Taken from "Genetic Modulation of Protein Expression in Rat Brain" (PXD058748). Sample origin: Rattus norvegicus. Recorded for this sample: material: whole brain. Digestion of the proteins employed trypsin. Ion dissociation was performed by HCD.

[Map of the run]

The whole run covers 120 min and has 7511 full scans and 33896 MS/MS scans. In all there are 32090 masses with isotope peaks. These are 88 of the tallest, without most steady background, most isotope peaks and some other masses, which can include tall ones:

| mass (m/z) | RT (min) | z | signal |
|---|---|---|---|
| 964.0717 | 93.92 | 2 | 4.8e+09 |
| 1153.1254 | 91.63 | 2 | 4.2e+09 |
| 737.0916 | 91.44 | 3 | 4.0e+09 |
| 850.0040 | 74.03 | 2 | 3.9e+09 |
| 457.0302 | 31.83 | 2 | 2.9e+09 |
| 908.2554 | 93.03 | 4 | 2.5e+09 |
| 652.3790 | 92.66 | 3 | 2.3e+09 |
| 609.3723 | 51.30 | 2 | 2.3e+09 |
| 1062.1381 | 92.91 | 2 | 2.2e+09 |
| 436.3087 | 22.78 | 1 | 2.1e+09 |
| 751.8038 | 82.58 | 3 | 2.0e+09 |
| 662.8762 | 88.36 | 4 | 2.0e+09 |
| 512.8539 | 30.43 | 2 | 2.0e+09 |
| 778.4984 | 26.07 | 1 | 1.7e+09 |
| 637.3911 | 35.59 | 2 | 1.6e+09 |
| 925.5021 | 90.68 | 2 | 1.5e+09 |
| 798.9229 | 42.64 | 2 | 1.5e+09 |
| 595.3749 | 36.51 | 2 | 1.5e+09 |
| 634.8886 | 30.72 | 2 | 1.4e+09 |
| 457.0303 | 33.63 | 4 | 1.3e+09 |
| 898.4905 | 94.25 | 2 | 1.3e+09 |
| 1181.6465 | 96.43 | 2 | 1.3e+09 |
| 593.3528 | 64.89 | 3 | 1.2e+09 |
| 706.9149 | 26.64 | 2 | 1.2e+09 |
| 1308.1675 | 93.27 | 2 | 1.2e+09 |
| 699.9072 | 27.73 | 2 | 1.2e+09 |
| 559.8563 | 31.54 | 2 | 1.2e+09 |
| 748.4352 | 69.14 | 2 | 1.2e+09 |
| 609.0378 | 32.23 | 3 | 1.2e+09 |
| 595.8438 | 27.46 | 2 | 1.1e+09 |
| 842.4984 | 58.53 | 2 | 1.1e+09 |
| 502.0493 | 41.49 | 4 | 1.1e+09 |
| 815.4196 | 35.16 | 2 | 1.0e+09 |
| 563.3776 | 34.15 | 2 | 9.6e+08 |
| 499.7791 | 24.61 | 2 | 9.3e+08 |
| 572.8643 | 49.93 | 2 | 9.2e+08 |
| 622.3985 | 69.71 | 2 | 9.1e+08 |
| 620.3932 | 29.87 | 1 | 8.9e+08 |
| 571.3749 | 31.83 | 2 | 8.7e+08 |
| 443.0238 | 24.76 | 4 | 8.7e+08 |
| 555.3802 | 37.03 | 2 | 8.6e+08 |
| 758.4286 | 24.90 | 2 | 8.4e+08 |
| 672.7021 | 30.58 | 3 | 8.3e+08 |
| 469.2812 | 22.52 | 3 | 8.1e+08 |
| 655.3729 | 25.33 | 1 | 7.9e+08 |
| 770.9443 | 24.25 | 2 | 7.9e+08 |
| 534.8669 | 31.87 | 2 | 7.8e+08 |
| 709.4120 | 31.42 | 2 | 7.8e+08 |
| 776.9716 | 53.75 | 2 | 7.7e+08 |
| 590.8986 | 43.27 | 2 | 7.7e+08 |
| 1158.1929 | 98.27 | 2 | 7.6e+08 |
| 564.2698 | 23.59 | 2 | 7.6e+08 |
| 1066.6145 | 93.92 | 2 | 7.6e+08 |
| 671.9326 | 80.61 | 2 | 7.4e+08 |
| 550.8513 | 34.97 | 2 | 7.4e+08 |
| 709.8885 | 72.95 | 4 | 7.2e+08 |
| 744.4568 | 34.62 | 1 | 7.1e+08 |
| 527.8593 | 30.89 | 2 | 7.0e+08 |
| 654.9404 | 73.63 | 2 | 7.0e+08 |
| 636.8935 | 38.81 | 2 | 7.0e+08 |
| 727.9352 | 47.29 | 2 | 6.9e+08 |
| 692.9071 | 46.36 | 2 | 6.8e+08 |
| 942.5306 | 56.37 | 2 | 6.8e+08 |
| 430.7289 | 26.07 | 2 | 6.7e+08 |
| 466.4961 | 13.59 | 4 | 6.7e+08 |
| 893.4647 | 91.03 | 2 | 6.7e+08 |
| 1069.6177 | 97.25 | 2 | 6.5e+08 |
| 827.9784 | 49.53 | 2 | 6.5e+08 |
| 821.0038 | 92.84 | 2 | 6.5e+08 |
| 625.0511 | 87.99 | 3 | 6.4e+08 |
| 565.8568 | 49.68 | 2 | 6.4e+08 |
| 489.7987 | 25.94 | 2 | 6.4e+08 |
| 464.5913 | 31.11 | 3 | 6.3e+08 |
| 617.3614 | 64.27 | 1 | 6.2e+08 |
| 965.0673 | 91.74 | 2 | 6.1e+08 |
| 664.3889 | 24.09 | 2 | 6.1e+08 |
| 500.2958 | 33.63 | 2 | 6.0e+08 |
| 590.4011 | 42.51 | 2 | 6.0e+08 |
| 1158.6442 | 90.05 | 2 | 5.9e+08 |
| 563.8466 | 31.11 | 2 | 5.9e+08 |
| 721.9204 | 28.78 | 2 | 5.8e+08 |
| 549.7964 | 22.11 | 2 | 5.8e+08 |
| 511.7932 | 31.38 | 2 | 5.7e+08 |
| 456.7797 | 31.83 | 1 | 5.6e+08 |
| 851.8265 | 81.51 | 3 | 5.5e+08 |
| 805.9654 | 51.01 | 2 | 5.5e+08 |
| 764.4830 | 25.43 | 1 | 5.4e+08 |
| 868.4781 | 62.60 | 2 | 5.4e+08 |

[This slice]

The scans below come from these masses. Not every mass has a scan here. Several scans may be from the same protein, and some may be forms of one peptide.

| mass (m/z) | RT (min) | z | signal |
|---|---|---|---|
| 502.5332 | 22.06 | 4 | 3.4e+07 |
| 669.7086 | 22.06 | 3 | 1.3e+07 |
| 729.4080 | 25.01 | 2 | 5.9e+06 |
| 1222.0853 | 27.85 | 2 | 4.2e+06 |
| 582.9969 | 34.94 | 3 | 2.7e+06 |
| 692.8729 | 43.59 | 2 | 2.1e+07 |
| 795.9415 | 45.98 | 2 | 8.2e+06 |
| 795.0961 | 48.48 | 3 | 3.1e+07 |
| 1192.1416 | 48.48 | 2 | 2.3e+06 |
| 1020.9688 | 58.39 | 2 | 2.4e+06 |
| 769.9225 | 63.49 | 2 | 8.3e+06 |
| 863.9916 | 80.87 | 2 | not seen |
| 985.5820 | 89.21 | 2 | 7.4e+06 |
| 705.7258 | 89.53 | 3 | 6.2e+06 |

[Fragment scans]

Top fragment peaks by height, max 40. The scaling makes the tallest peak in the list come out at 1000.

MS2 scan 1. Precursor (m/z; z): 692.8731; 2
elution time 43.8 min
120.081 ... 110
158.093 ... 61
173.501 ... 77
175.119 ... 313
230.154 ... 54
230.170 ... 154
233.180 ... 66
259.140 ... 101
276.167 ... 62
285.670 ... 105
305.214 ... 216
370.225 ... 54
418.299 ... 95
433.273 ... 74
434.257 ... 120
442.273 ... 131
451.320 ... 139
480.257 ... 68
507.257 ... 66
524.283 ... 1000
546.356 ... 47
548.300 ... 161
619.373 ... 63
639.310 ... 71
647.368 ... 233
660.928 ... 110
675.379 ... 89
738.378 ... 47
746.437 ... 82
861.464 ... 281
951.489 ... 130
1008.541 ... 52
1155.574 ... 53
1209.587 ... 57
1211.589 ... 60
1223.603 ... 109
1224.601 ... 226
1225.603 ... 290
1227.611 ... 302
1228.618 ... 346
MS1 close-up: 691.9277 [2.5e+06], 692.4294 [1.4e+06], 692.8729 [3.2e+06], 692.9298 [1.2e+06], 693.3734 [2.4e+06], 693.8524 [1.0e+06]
Peptide candidates:
- [TMTpro]-ENVVDFTTR - 0.99
From: Glutamate receptor ionotropic, delta-2 (Grid2, Q63226)
Identified fragments:
120.081 ... 110 "F immonium"
158.093 ... 61 "y1-NH3"
173.501 ... 77 "unknown"
175.119 ... 313 "y1"
230.154 ... 54 "unknown"
230.170 ... 154 "unknown"
233.180 ... 66 "unknown"
259.140 ... 101 "y2-NH3"
276.167 ... 62 "y2"
285.670 ... 105 "unknown"
305.214 ... 216 "whole tag"
370.225 ... 54 "unknown"
418.299 ... 95 "unknown"
433.273 ... 74 "unknown"
434.257 ... 120 "b1"
442.273 ... 131 "unknown"
451.320 ... 139 "unknown"
480.257 ... 68 "unknown"
507.257 ... 66 "y4-NH3"
524.283 ... 1000 "y4"
546.356 ... 47 "unknown"
548.300 ... 161 "b2"
619.373 ... 63 "a3"
639.310 ... 71 "y5"
647.368 ... 233 "b3"
660.928 ... 110 "unknown"
675.379 ... 89 "unknown"
738.378 ... 47 "y6"
746.437 ... 82 "b4"
861.464 ... 281 "b5"
951.489 ... 130 "y8"
1008.541 ... 52 "b6"
1155.574 ... 53 "unknown"
1209.587 ... 57 "unknown"
1211.589 ... 60 "unknown"
1223.603 ... 109 "unknown"
1224.601 ... 226 "unknown"
1225.603 ... 290 "unknown"
1227.611 ... 302 "unknown"
1228.618 ... 346 "unknown"

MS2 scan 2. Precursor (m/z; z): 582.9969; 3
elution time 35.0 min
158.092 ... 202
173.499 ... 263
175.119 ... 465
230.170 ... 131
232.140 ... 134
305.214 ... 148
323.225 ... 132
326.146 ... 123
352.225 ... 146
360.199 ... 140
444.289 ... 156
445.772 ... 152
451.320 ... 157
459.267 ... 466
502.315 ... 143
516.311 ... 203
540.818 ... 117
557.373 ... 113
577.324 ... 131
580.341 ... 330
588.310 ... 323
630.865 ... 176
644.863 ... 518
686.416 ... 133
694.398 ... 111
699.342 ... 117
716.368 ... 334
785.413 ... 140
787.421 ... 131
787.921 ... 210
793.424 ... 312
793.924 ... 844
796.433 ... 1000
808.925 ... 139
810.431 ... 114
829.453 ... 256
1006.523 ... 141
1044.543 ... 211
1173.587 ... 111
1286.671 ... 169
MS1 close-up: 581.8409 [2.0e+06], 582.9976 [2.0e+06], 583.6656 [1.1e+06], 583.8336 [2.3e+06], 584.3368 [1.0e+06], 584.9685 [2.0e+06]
Peptide candidates:
- [TMTpro]-RLESQLQEVQGR - 0.99
From: Myosin heavy chain 14 (Myh14, A0A8I6A9A3)
Identified fragments:
158.092 ... 202 "y1-NH3"
173.499 ... 263 "unknown"
175.119 ... 465 "y1"
230.170 ... 131 "unknown"
232.140 ... 134 "y2"
305.214 ... 148 "whole tag"
323.225 ... 132 "unknown"
326.146 ... 123 "unknown"
352.225 ... 146 "b3++"
360.199 ... 140 "y3"
444.289 ... 156 "unknown"
445.772 ... 152 "unknown"
451.320 ... 157 "unknown"
459.267 ... 466 "y4"
502.315 ... 143 "unknown"
516.311 ... 203 "b6++"
540.818 ... 117 "unknown"
557.373 ... 113 "b2-NH3"
577.324 ... 131 "p-NH3+++"
580.341 ... 330 "b7++"
588.310 ... 323 "y5"
630.865 ... 176 "unknown"
644.863 ... 518 "b8++"
686.416 ... 133 "b3-NH3"
694.398 ... 111 "b9++"
699.342 ... 117 "y6-NH3"
716.368 ... 334 "y6"
785.413 ... 140 "unknown"
787.421 ... 131 "unknown"
787.921 ... 210 "unknown"
793.424 ... 312 "unknown"
793.924 ... 844 "unknown"
796.433 ... 1000 "unknown"
808.925 ... 139 "unknown"
810.431 ... 114 "unknown"
829.453 ... 256 "y7"
1006.523 ... 141 "unknown"
1044.543 ... 211 "y9"
1173.587 ... 111 "y10"
1286.671 ... 169 "y11"

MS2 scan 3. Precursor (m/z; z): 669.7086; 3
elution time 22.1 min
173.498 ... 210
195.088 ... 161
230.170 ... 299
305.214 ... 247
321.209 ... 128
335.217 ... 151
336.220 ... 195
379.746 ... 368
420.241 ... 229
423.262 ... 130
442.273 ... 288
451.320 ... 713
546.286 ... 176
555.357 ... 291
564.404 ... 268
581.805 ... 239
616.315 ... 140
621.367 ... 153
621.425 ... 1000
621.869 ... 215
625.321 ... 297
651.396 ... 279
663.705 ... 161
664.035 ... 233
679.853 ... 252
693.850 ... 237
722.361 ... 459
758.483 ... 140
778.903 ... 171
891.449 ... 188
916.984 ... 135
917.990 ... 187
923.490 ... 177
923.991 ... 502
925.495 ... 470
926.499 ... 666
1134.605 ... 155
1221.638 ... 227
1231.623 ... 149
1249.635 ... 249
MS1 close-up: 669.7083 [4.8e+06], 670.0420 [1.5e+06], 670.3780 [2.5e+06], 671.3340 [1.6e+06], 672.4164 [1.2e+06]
Peptide candidates:
- [TMTpro]-DREGEVTASHGLK[TMTpro] - 0.99
From: FRY microtubule binding protein (Fry, A0A096MKB4)
Identified fragments:
173.498 ... 210 "unknown"
195.088 ... 161 "internal HG"
230.170 ... 299 "unknown"
305.214 ... 247 "whole tag"
321.209 ... 128 "unknown"
335.217 ... 151 "unknown"
336.220 ... 195 "unknown"
379.746 ... 368 "y4++"
420.241 ... 229 "b1"
423.262 ... 130 "y5++"
442.273 ... 288 "unknown"
451.320 ... 713 "y1"
546.286 ... 176 "b7++"
555.357 ... 291 "unknown"
564.404 ... 268 "y2"
581.805 ... 239 "b8++"
616.315 ... 140 "b9-H2O++"
621.367 ... 153 "unknown"
621.425 ... 1000 "y3"
621.869 ... 215 "unknown"
625.321 ... 297 "b9++"
651.396 ... 279 "unknown"
663.705 ... 161 "p-H2O+++"
664.035 ... 233 "p-NH3+++"
679.853 ... 252 "unknown"
693.850 ... 237 "b10++"
722.361 ... 459 "b11++"
758.483 ... 140 "y4"
778.903 ... 171 "b12++"
891.449 ... 188 "b5"
916.984 ... 135 "unknown"
917.990 ... 187 "unknown"
923.490 ... 177 "unknown"
923.991 ... 502 "unknown"
925.495 ... 470 "unknown"
926.499 ... 666 "unknown"
1134.605 ... 155 "unknown"
1221.638 ... 227 "a9"
1231.623 ... 149 "b9-H2O"
1249.635 ... 249 "b9"

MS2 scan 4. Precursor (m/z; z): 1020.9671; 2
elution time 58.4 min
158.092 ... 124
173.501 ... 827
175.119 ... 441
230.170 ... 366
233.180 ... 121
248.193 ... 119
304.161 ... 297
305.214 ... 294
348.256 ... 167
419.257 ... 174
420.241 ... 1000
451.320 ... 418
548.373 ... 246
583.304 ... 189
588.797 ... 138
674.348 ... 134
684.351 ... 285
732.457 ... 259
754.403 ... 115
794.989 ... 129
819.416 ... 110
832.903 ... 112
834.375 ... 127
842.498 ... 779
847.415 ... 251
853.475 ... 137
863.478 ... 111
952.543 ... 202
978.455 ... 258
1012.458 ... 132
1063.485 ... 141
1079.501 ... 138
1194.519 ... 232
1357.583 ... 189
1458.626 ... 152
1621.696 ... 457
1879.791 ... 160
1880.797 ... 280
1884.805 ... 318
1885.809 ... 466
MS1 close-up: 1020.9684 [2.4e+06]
Peptide candidates:
- [TMTpro]-DYTYMTQC[Carbamidomethyl]LQEER - 0.99
From: Transmembrane and coiled-coil domain family 2 (Tmcc2, D3ZE26)
Identified fragments:
158.092 ... 124 "y1-NH3"
173.501 ... 827 "unknown"
175.119 ... 441 "y1"
230.170 ... 366 "unknown"
233.180 ... 121 "unknown"
248.193 ... 119 "unknown"
304.161 ... 297 "y2"
305.214 ... 294 "whole tag"
348.256 ... 167 "unknown"
419.257 ... 174 "unknown"
420.241 ... 1000 "b1"
451.320 ... 418 "unknown"
548.373 ... 246 "unknown"
583.304 ... 189 "b2"
588.797 ... 138 "unknown"
674.348 ... 134 "y5"
684.351 ... 285 "b3"
732.457 ... 259 "unknown"
754.403 ... 115 "unknown"
794.989 ... 129 "unknown"
819.416 ... 110 "a4"
832.903 ... 112 "unknown"
834.375 ... 127 "y6"
842.498 ... 779 "unknown"
847.415 ... 251 "b4"
853.475 ... 137 "unknown"
863.478 ... 111 "unknown"
952.543 ... 202 "unknown"
978.455 ... 258 "b5"
1012.458 ... 132 "p-NH3++"
1063.485 ... 141 "y8"
1079.501 ... 138 "b6"
1194.519 ... 232 "y9"
1357.583 ... 189 "y10"
1458.626 ... 152 "y11"
1621.696 ... 457 "y12"
1879.791 ... 160 "unknown"
1880.797 ... 280 "unknown"
1884.805 ... 318 "unknown"
1885.809 ... 466 "unknown"

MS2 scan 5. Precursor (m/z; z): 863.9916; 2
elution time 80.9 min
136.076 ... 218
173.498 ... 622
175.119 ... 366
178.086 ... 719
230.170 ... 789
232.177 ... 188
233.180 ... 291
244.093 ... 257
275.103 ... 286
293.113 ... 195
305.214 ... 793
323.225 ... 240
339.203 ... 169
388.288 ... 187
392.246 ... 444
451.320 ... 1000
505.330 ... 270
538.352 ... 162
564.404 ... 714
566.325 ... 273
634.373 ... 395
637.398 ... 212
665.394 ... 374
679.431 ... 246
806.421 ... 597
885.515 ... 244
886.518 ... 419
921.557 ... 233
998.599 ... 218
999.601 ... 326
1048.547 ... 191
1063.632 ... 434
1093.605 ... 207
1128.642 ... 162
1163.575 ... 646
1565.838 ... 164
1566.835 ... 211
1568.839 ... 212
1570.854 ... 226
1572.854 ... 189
Peptide candidates:
- [TMTpro]-SLEGDLEDLK[TMTpro] - 0.99
From: Lamin-B1 (Lmnb1, P70615)
Identified fragments:
136.076 ... 218 "unknown"
173.498 ... 622 "unknown"
175.119 ... 366 "unknown"
178.086 ... 719 "unknown"
230.170 ... 789 "unknown"
232.177 ... 188 "unknown"
233.180 ... 291 "unknown"
244.093 ... 257 "unknown"
275.103 ... 286 "unknown"
293.113 ... 195 "unknown"
305.214 ... 793 "whole tag"
323.225 ... 240 "unknown"
339.203 ... 169 "unknown"
388.288 ... 187 "unknown"
392.246 ... 444 "b1"
451.320 ... 1000 "y1"
505.330 ... 270 "b2"
538.352 ... 162 "unknown"
564.404 ... 714 "y2"
566.325 ... 273 "unknown"
634.373 ... 395 "b3"
637.398 ... 212 "unknown"
665.394 ... 374 "unknown"
679.431 ... 246 "y3"
806.421 ... 597 "b5"
885.515 ... 244 "unknown"
886.518 ... 419 "unknown"
921.557 ... 233 "y5"
998.599 ... 218 "unknown"
999.601 ... 326 "unknown"
1048.547 ... 191 "b7"
1063.632 ... 434 "unknown"
1093.605 ... 207 "y7"
1128.642 ... 162 "unknown"
1163.575 ... 646 "b8"
1565.838 ... 164 "unknown"
1566.835 ... 211 "unknown"
1568.839 ... 212 "unknown"
1570.854 ... 226 "unknown"
1572.854 ... 189 "unknown"

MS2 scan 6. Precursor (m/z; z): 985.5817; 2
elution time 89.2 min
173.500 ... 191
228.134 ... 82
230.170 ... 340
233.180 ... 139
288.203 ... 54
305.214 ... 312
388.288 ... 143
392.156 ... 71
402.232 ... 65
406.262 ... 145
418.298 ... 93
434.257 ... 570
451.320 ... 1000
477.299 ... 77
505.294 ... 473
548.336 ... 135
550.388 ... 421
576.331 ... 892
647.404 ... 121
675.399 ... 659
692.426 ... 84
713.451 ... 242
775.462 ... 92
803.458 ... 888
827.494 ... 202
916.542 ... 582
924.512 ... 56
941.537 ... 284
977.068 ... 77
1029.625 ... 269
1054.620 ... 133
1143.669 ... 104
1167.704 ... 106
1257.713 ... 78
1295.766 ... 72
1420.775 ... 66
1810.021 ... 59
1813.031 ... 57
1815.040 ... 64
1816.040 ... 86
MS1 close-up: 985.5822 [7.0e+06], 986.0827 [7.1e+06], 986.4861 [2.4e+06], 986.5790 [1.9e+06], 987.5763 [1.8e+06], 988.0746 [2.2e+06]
Peptide candidates:
- [TMTpro]-EAAVQLINNYVK[TMTpro] - 0.99
From: Serpin family A member 4 (Serpina4, A0ABK0LIE8)
Identified fragments:
173.500 ... 191 "unknown"
228.134 ... 82 "internal VQ"
230.170 ... 340 "unknown"
233.180 ... 139 "unknown"
288.203 ... 54 "unknown"
305.214 ... 312 "whole tag"
388.288 ... 143 "unknown"
392.156 ... 71 "internal NNY"
402.232 ... 65 "unknown"
406.262 ... 145 "a1"
418.298 ... 93 "unknown"
434.257 ... 570 "b1"
451.320 ... 1000 "y1"
477.299 ... 77 "a2"
505.294 ... 473 "b2"
548.336 ... 135 "a3"
550.388 ... 421 "y2"
576.331 ... 892 "b3"
647.404 ... 121 "a4"
675.399 ... 659 "b4"
692.426 ... 84 "unknown"
713.451 ... 242 "y3"
775.462 ... 92 "a5"
803.458 ... 888 "b5"
827.494 ... 202 "y4"
916.542 ... 582 "b6"
924.512 ... 56 "y5-NH3"
941.537 ... 284 "y5"
977.068 ... 77 "p-NH3++"
1029.625 ... 269 "b7"
1054.620 ... 133 "y6"
1143.669 ... 104 "b8"
1167.704 ... 106 "y7"
1257.713 ... 78 "b9"
1295.766 ... 72 "y8"
1420.775 ... 66 "b10"
1810.021 ... 59 "unknown"
1813.031 ... 57 "unknown"
1815.040 ... 64 "unknown"
1816.040 ... 86 "unknown"

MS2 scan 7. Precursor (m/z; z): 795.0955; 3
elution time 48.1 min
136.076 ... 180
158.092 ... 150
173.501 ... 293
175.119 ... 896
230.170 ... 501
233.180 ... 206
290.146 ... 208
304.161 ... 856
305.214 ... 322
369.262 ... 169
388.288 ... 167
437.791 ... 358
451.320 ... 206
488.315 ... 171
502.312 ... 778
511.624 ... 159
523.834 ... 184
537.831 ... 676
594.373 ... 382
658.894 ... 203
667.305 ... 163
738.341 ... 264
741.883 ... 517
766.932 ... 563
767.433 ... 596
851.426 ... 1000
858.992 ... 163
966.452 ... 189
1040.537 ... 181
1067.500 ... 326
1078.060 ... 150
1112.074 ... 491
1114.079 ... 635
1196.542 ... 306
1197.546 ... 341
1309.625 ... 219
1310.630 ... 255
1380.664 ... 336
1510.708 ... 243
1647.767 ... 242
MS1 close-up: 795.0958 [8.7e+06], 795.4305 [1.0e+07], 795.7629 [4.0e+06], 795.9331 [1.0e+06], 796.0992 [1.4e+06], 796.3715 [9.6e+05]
Peptide candidates:
- [TMTpro]-K[TMTpro]HEAIETDIAAYEER - 0.99
From: Spectrin beta chain (Sptbn1, A6JQC5)
Identified fragments:
136.076 ... 180 "Y immonium"
158.092 ... 150 "y1-NH3"
173.501 ... 293 "unknown"
175.119 ... 896 "y1"
230.170 ... 501 "unknown"
233.180 ... 206 "unknown"
290.146 ... 208 "unknown"
304.161 ... 856 "y2"
305.214 ... 322 "whole tag"
369.262 ... 169 "b1++"
388.288 ... 167 "unknown"
437.791 ... 358 "b2++"
451.320 ... 206 "unknown"
488.315 ... 171 "unknown"
502.312 ... 778 "b3++"
511.624 ... 159 "unknown"
523.834 ... 184 "unknown"
537.831 ... 676 "b4++"
594.373 ... 382 "b5++"
658.894 ... 203 "b6++"
667.305 ... 163 "y5"
738.341 ... 264 "y6"
741.883 ... 517 "unknown"
766.932 ... 563 "b8++"
767.433 ... 596 "b8++ iso1"
851.426 ... 1000 "y7"
858.992 ... 163 "b10++"
966.452 ... 189 "y8"
1040.537 ... 181 "unknown"
1067.500 ... 326 "y9"
1078.060 ... 150 "unknown"
1112.074 ... 491 "unknown"
1114.079 ... 635 "unknown"
1196.542 ... 306 "y10"
1197.546 ... 341 "y10 iso1"
1309.625 ... 219 "y11"
1310.630 ... 255 "y11 iso1"
1380.664 ... 336 "y12"
1510.708 ... 243 "unknown"
1647.767 ... 242 "unknown"

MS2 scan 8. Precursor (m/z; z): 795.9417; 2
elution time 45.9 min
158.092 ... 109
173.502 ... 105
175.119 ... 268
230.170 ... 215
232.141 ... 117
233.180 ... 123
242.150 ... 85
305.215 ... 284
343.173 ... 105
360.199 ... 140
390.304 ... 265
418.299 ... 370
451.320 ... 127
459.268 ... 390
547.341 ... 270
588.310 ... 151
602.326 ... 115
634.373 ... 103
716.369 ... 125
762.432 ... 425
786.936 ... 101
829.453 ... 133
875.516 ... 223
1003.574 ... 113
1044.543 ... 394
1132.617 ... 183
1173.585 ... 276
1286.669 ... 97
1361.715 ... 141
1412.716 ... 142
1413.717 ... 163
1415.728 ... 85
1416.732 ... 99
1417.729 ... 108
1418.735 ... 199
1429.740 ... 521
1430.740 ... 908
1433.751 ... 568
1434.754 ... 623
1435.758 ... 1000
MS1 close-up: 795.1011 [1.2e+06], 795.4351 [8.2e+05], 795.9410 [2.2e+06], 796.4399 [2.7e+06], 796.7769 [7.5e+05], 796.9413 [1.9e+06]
Relative to scan 2, this peptide measures about 156.10 Da lighter. The peaks in common include scan 2's y2, y3, y4, y5, y6, y7, y9 and y10.
Peptide candidates:
- [TMTpro]-LESQLQEVQGR - 0.99
From: Myosin heavy chain 14 (Myh14, A0A8I6A9A3)
Identified fragments:
158.092 ... 109 "y1-NH3"
173.502 ... 105 "unknown"
175.119 ... 268 "y1"
230.170 ... 215 "unknown"
232.141 ... 117 "y2"
233.180 ... 123 "unknown"
242.150 ... 85 "internal QL"
305.215 ... 284 "whole tag"
343.173 ... 105 "y3-NH3"
360.199 ... 140 "y3"
390.304 ... 265 "a1"
418.299 ... 370 "b1"
451.320 ... 127 "unknown"
459.268 ... 390 "y4"
547.341 ... 270 "b2"
588.310 ... 151 "y5"
602.326 ... 115 "unknown"
634.373 ... 103 "b3"
716.369 ... 125 "y6"
762.432 ... 425 "b4"
786.936 ... 101 "p-H2O++"
829.453 ... 133 "y7"
875.516 ... 223 "b5"
1003.574 ... 113 "b6"
1044.543 ... 394 "y9"
1132.617 ... 183 "b7"
1173.585 ... 276 "y10"
1286.669 ... 97 "unknown"
1361.715 ... 141 "unknown"
1412.716 ... 142 "unknown"
1413.717 ... 163 "unknown"
1415.728 ... 85 "unknown"
1416.732 ... 99 "unknown"
1417.729 ... 108 "unknown"
1418.735 ... 199 "unknown"
1429.740 ... 521 "unknown"
1430.740 ... 908 "unknown"
1433.751 ... 568 "unknown"
1434.754 ... 623 "unknown"
1435.758 ... 1000 "unknown"

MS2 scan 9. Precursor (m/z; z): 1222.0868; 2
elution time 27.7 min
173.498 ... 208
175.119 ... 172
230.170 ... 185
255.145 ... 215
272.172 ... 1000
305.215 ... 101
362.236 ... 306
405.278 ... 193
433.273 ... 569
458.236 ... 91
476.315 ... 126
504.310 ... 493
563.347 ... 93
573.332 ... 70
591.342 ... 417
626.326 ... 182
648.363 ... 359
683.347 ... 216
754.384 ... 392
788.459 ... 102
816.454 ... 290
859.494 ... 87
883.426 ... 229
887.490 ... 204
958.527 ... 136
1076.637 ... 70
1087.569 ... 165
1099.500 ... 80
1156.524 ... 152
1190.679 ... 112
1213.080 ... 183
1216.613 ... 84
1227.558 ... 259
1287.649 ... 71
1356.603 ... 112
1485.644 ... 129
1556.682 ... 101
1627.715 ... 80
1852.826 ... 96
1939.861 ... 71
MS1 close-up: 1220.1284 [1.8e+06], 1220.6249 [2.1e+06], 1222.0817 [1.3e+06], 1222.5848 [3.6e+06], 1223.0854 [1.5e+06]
Peptide candidates:
- [TMTpro]-GAASGPAAAEEAGSEEAGPAGEPR - 0.99
From: Potassium/sodium hyperpolarization-activated cyclic nucleotide-gated channel 2 (Hcn2, Q9JKA9)
Identified fragments:
173.498 ... 208 "unknown"
175.119 ... 172 "y1"
230.170 ... 185 "unknown"
255.145 ... 215 "y2-NH3"
272.172 ... 1000 "y2"
305.215 ... 101 "whole tag"
362.236 ... 306 "b1"
405.278 ... 193 "a2"
433.273 ... 569 "b2"
458.236 ... 91 "y4"
476.315 ... 126 "a3"
504.310 ... 493 "b3"
563.347 ... 93 "a4"
573.332 ... 70 "b4-H2O"
591.342 ... 417 "b4"
626.326 ... 182 "y6"
648.363 ... 359 "b5"
683.347 ... 216 "y7"
754.384 ... 392 "y8"
788.459 ... 102 "a7"
816.454 ... 290 "b7"
859.494 ... 87 "a8"
883.426 ... 229 "y9"
887.490 ... 204 "b8"
958.527 ... 136 "b9"
1076.637 ... 70 "unknown"
1087.569 ... 165 "b10"
1099.500 ... 80 "y11"
1156.524 ... 152 "y12"
1190.679 ... 112 "unknown"
1213.080 ... 183 "p-H2O++"
1216.613 ... 84 "b11"
1227.558 ... 259 "y13"
1287.649 ... 71 "b12"
1356.603 ... 112 "y14"
1485.644 ... 129 "y15"
1556.682 ... 101 "y16"
1627.715 ... 80 "y17"
1852.826 ... 96 "y20"
1939.861 ... 71 "y21"

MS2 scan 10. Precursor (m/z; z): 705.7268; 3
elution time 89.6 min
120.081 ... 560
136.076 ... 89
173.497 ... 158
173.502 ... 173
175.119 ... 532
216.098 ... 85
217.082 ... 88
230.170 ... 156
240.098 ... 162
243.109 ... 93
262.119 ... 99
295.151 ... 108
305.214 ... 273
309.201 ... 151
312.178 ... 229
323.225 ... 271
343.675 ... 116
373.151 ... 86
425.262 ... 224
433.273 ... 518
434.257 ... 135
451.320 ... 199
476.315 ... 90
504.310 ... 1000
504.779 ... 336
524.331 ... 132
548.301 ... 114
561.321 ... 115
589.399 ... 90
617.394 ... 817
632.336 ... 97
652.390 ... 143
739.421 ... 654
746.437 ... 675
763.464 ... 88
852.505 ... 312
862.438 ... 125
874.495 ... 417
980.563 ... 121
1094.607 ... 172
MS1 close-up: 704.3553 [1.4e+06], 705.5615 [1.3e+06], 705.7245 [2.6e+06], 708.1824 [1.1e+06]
Peptide candidates:
- [TMTpro]-QALEQFNQLSQVLHR - 0.99
From: Anaphase-promoting complex subunit 2 (Anapc2, F7EWF8)
Identified fragments:
120.081 ... 560 "F immonium"
136.076 ... 89 "unknown"
173.497 ... 158 "unknown"
173.502 ... 173 "unknown"
175.119 ... 532 "y1"
216.098 ... 85 "internal SQ"
217.082 ... 88 "unknown"
230.170 ... 156 "unknown"
240.098 ... 162 "unknown"
243.109 ... 93 "internal NQ"
262.119 ... 99 "internal FN"
295.151 ... 108 "y2-NH3"
305.214 ... 273 "whole tag"
309.201 ... 151 "unknown"
312.178 ... 229 "y2"
323.225 ... 271 "unknown"
343.675 ... 116 "unknown"
373.151 ... 86 "unknown"
425.262 ... 224 "y3"
433.273 ... 518 "b1"
434.257 ... 135 "unknown"
451.320 ... 199 "unknown"
476.315 ... 90 "a2"
504.310 ... 1000 "b2"
504.779 ... 336 "unknown"
524.331 ... 132 "y4"
548.301 ... 114 "unknown"
561.321 ... 115 "unknown"
589.399 ... 90 "a3"
617.394 ... 817 "b3"
632.336 ... 97 "unknown"
652.390 ... 143 "y5"
739.421 ... 654 "y6"
746.437 ... 675 "b4"
763.464 ... 88 "unknown"
852.505 ... 312 "y7"
862.438 ... 125 "unknown"
874.495 ... 417 "b5"
980.563 ... 121 "y8"
1094.607 ... 172 "y9"

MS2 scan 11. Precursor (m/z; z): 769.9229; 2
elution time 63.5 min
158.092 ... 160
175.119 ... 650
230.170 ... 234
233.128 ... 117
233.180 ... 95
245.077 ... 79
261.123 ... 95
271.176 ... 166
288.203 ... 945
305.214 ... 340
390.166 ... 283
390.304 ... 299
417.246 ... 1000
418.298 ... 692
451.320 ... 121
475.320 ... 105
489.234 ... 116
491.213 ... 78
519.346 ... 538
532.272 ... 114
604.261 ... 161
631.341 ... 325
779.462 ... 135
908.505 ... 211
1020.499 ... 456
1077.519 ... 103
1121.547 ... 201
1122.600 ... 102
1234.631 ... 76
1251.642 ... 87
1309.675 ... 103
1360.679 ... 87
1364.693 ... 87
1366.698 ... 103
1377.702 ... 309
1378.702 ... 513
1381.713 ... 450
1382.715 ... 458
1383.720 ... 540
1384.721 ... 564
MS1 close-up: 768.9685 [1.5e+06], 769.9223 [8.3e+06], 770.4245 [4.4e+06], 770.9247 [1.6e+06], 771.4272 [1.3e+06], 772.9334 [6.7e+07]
Peptide candidates:
- [TMTpro]-LTPYEVDELR - 0.99
From: RNA helicase (Ddx17, A6HSS3)
Identified fragments:
158.092 ... 160 "y1-NH3"
175.119 ... 650 "y1"
230.170 ... 234 "unknown"
233.128 ... 117 "internal PY-CO"
233.180 ... 95 "unknown"
245.077 ... 79 "internal DE"
261.123 ... 95 "internal PY"
271.176 ... 166 "y2-NH3"
288.203 ... 945 "y2"
305.214 ... 340 "whole tag"
390.166 ... 283 "internal PYE"
390.304 ... 299 "a1"
417.246 ... 1000 "y3"
418.298 ... 692 "b1"
451.320 ... 121 "unknown"
475.320 ... 105 "unknown"
489.234 ... 116 "internal PYEV"
491.213 ... 78 "internal TPYE"
519.346 ... 538 "b2"
532.272 ... 114 "y4"
604.261 ... 161 "internal PYEVD"
631.341 ... 325 "y5"
779.462 ... 135 "b4"
908.505 ... 211 "b5"
1020.499 ... 456 "y8"
1077.519 ... 103 "unknown"
1121.547 ... 201 "y9"
1122.600 ... 102 "b7"
1234.631 ... 76 "unknown"
1251.642 ... 87 "b8"
1309.675 ... 103 "unknown"
1360.679 ... 87 "unknown"
1364.693 ... 87 "unknown"
1366.698 ... 103 "unknown"
1377.702 ... 309 "unknown"
1378.702 ... 513 "unknown"
1381.713 ... 450 "unknown"
1382.715 ... 458 "unknown"
1383.720 ... 540 "unknown"
1384.721 ... 564 "unknown"

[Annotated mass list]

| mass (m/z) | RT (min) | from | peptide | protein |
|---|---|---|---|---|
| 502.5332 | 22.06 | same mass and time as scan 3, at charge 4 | [TMTpro]-DREGEVTASHGLK[TMTpro] | Fry |
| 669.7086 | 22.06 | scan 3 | [TMTpro]-DREGEVTASHGLK[TMTpro] | Fry |
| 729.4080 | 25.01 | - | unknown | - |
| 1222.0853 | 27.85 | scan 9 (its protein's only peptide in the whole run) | [TMTpro]-GAASGPAAAEEAGSEEAGPAGEPR | Hcn2 (rests on one peptide) |
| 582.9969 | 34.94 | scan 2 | [TMTpro]-RLESQLQEVQGR | Myh14 |
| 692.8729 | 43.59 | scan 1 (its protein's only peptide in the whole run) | [TMTpro]-ENVVDFTTR | Grid2 (rests on one peptide) |
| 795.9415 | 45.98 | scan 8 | [TMTpro]-LESQLQEVQGR | Myh14 |
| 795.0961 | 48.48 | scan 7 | [TMTpro]-K[TMTpro]HEAIETDIAAYEER | Sptbn1 |
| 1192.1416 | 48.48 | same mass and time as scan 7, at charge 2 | [TMTpro]-K[TMTpro]HEAIETDIAAYEER | Sptbn1 |
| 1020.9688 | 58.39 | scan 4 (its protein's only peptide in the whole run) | [TMTpro]-DYTYMTQC[Carbamidomethyl]LQEER | Tmcc2 (rests on one peptide) |
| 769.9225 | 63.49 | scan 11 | [TMTpro]-LTPYEVDELR | Ddx17 |
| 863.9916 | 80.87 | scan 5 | [TMTpro]-SLEGDLEDLK[TMTpro] | Lmnb1 |
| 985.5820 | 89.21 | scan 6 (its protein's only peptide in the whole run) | [TMTpro]-EAAVQLINNYVK[TMTpro] | Serpina4 (rests on one peptide) |
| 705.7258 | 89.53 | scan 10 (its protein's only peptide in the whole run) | [TMTpro]-QALEQFNQLSQVLHR | Anapc2 (rests on one peptide) |

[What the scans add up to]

- Scans 2 and 8: 2 peptides of Myosin heavy chain 14 (Myh14, A0A8I6A9A3). These scans cover residues 1318-1329 of its 2041 residues.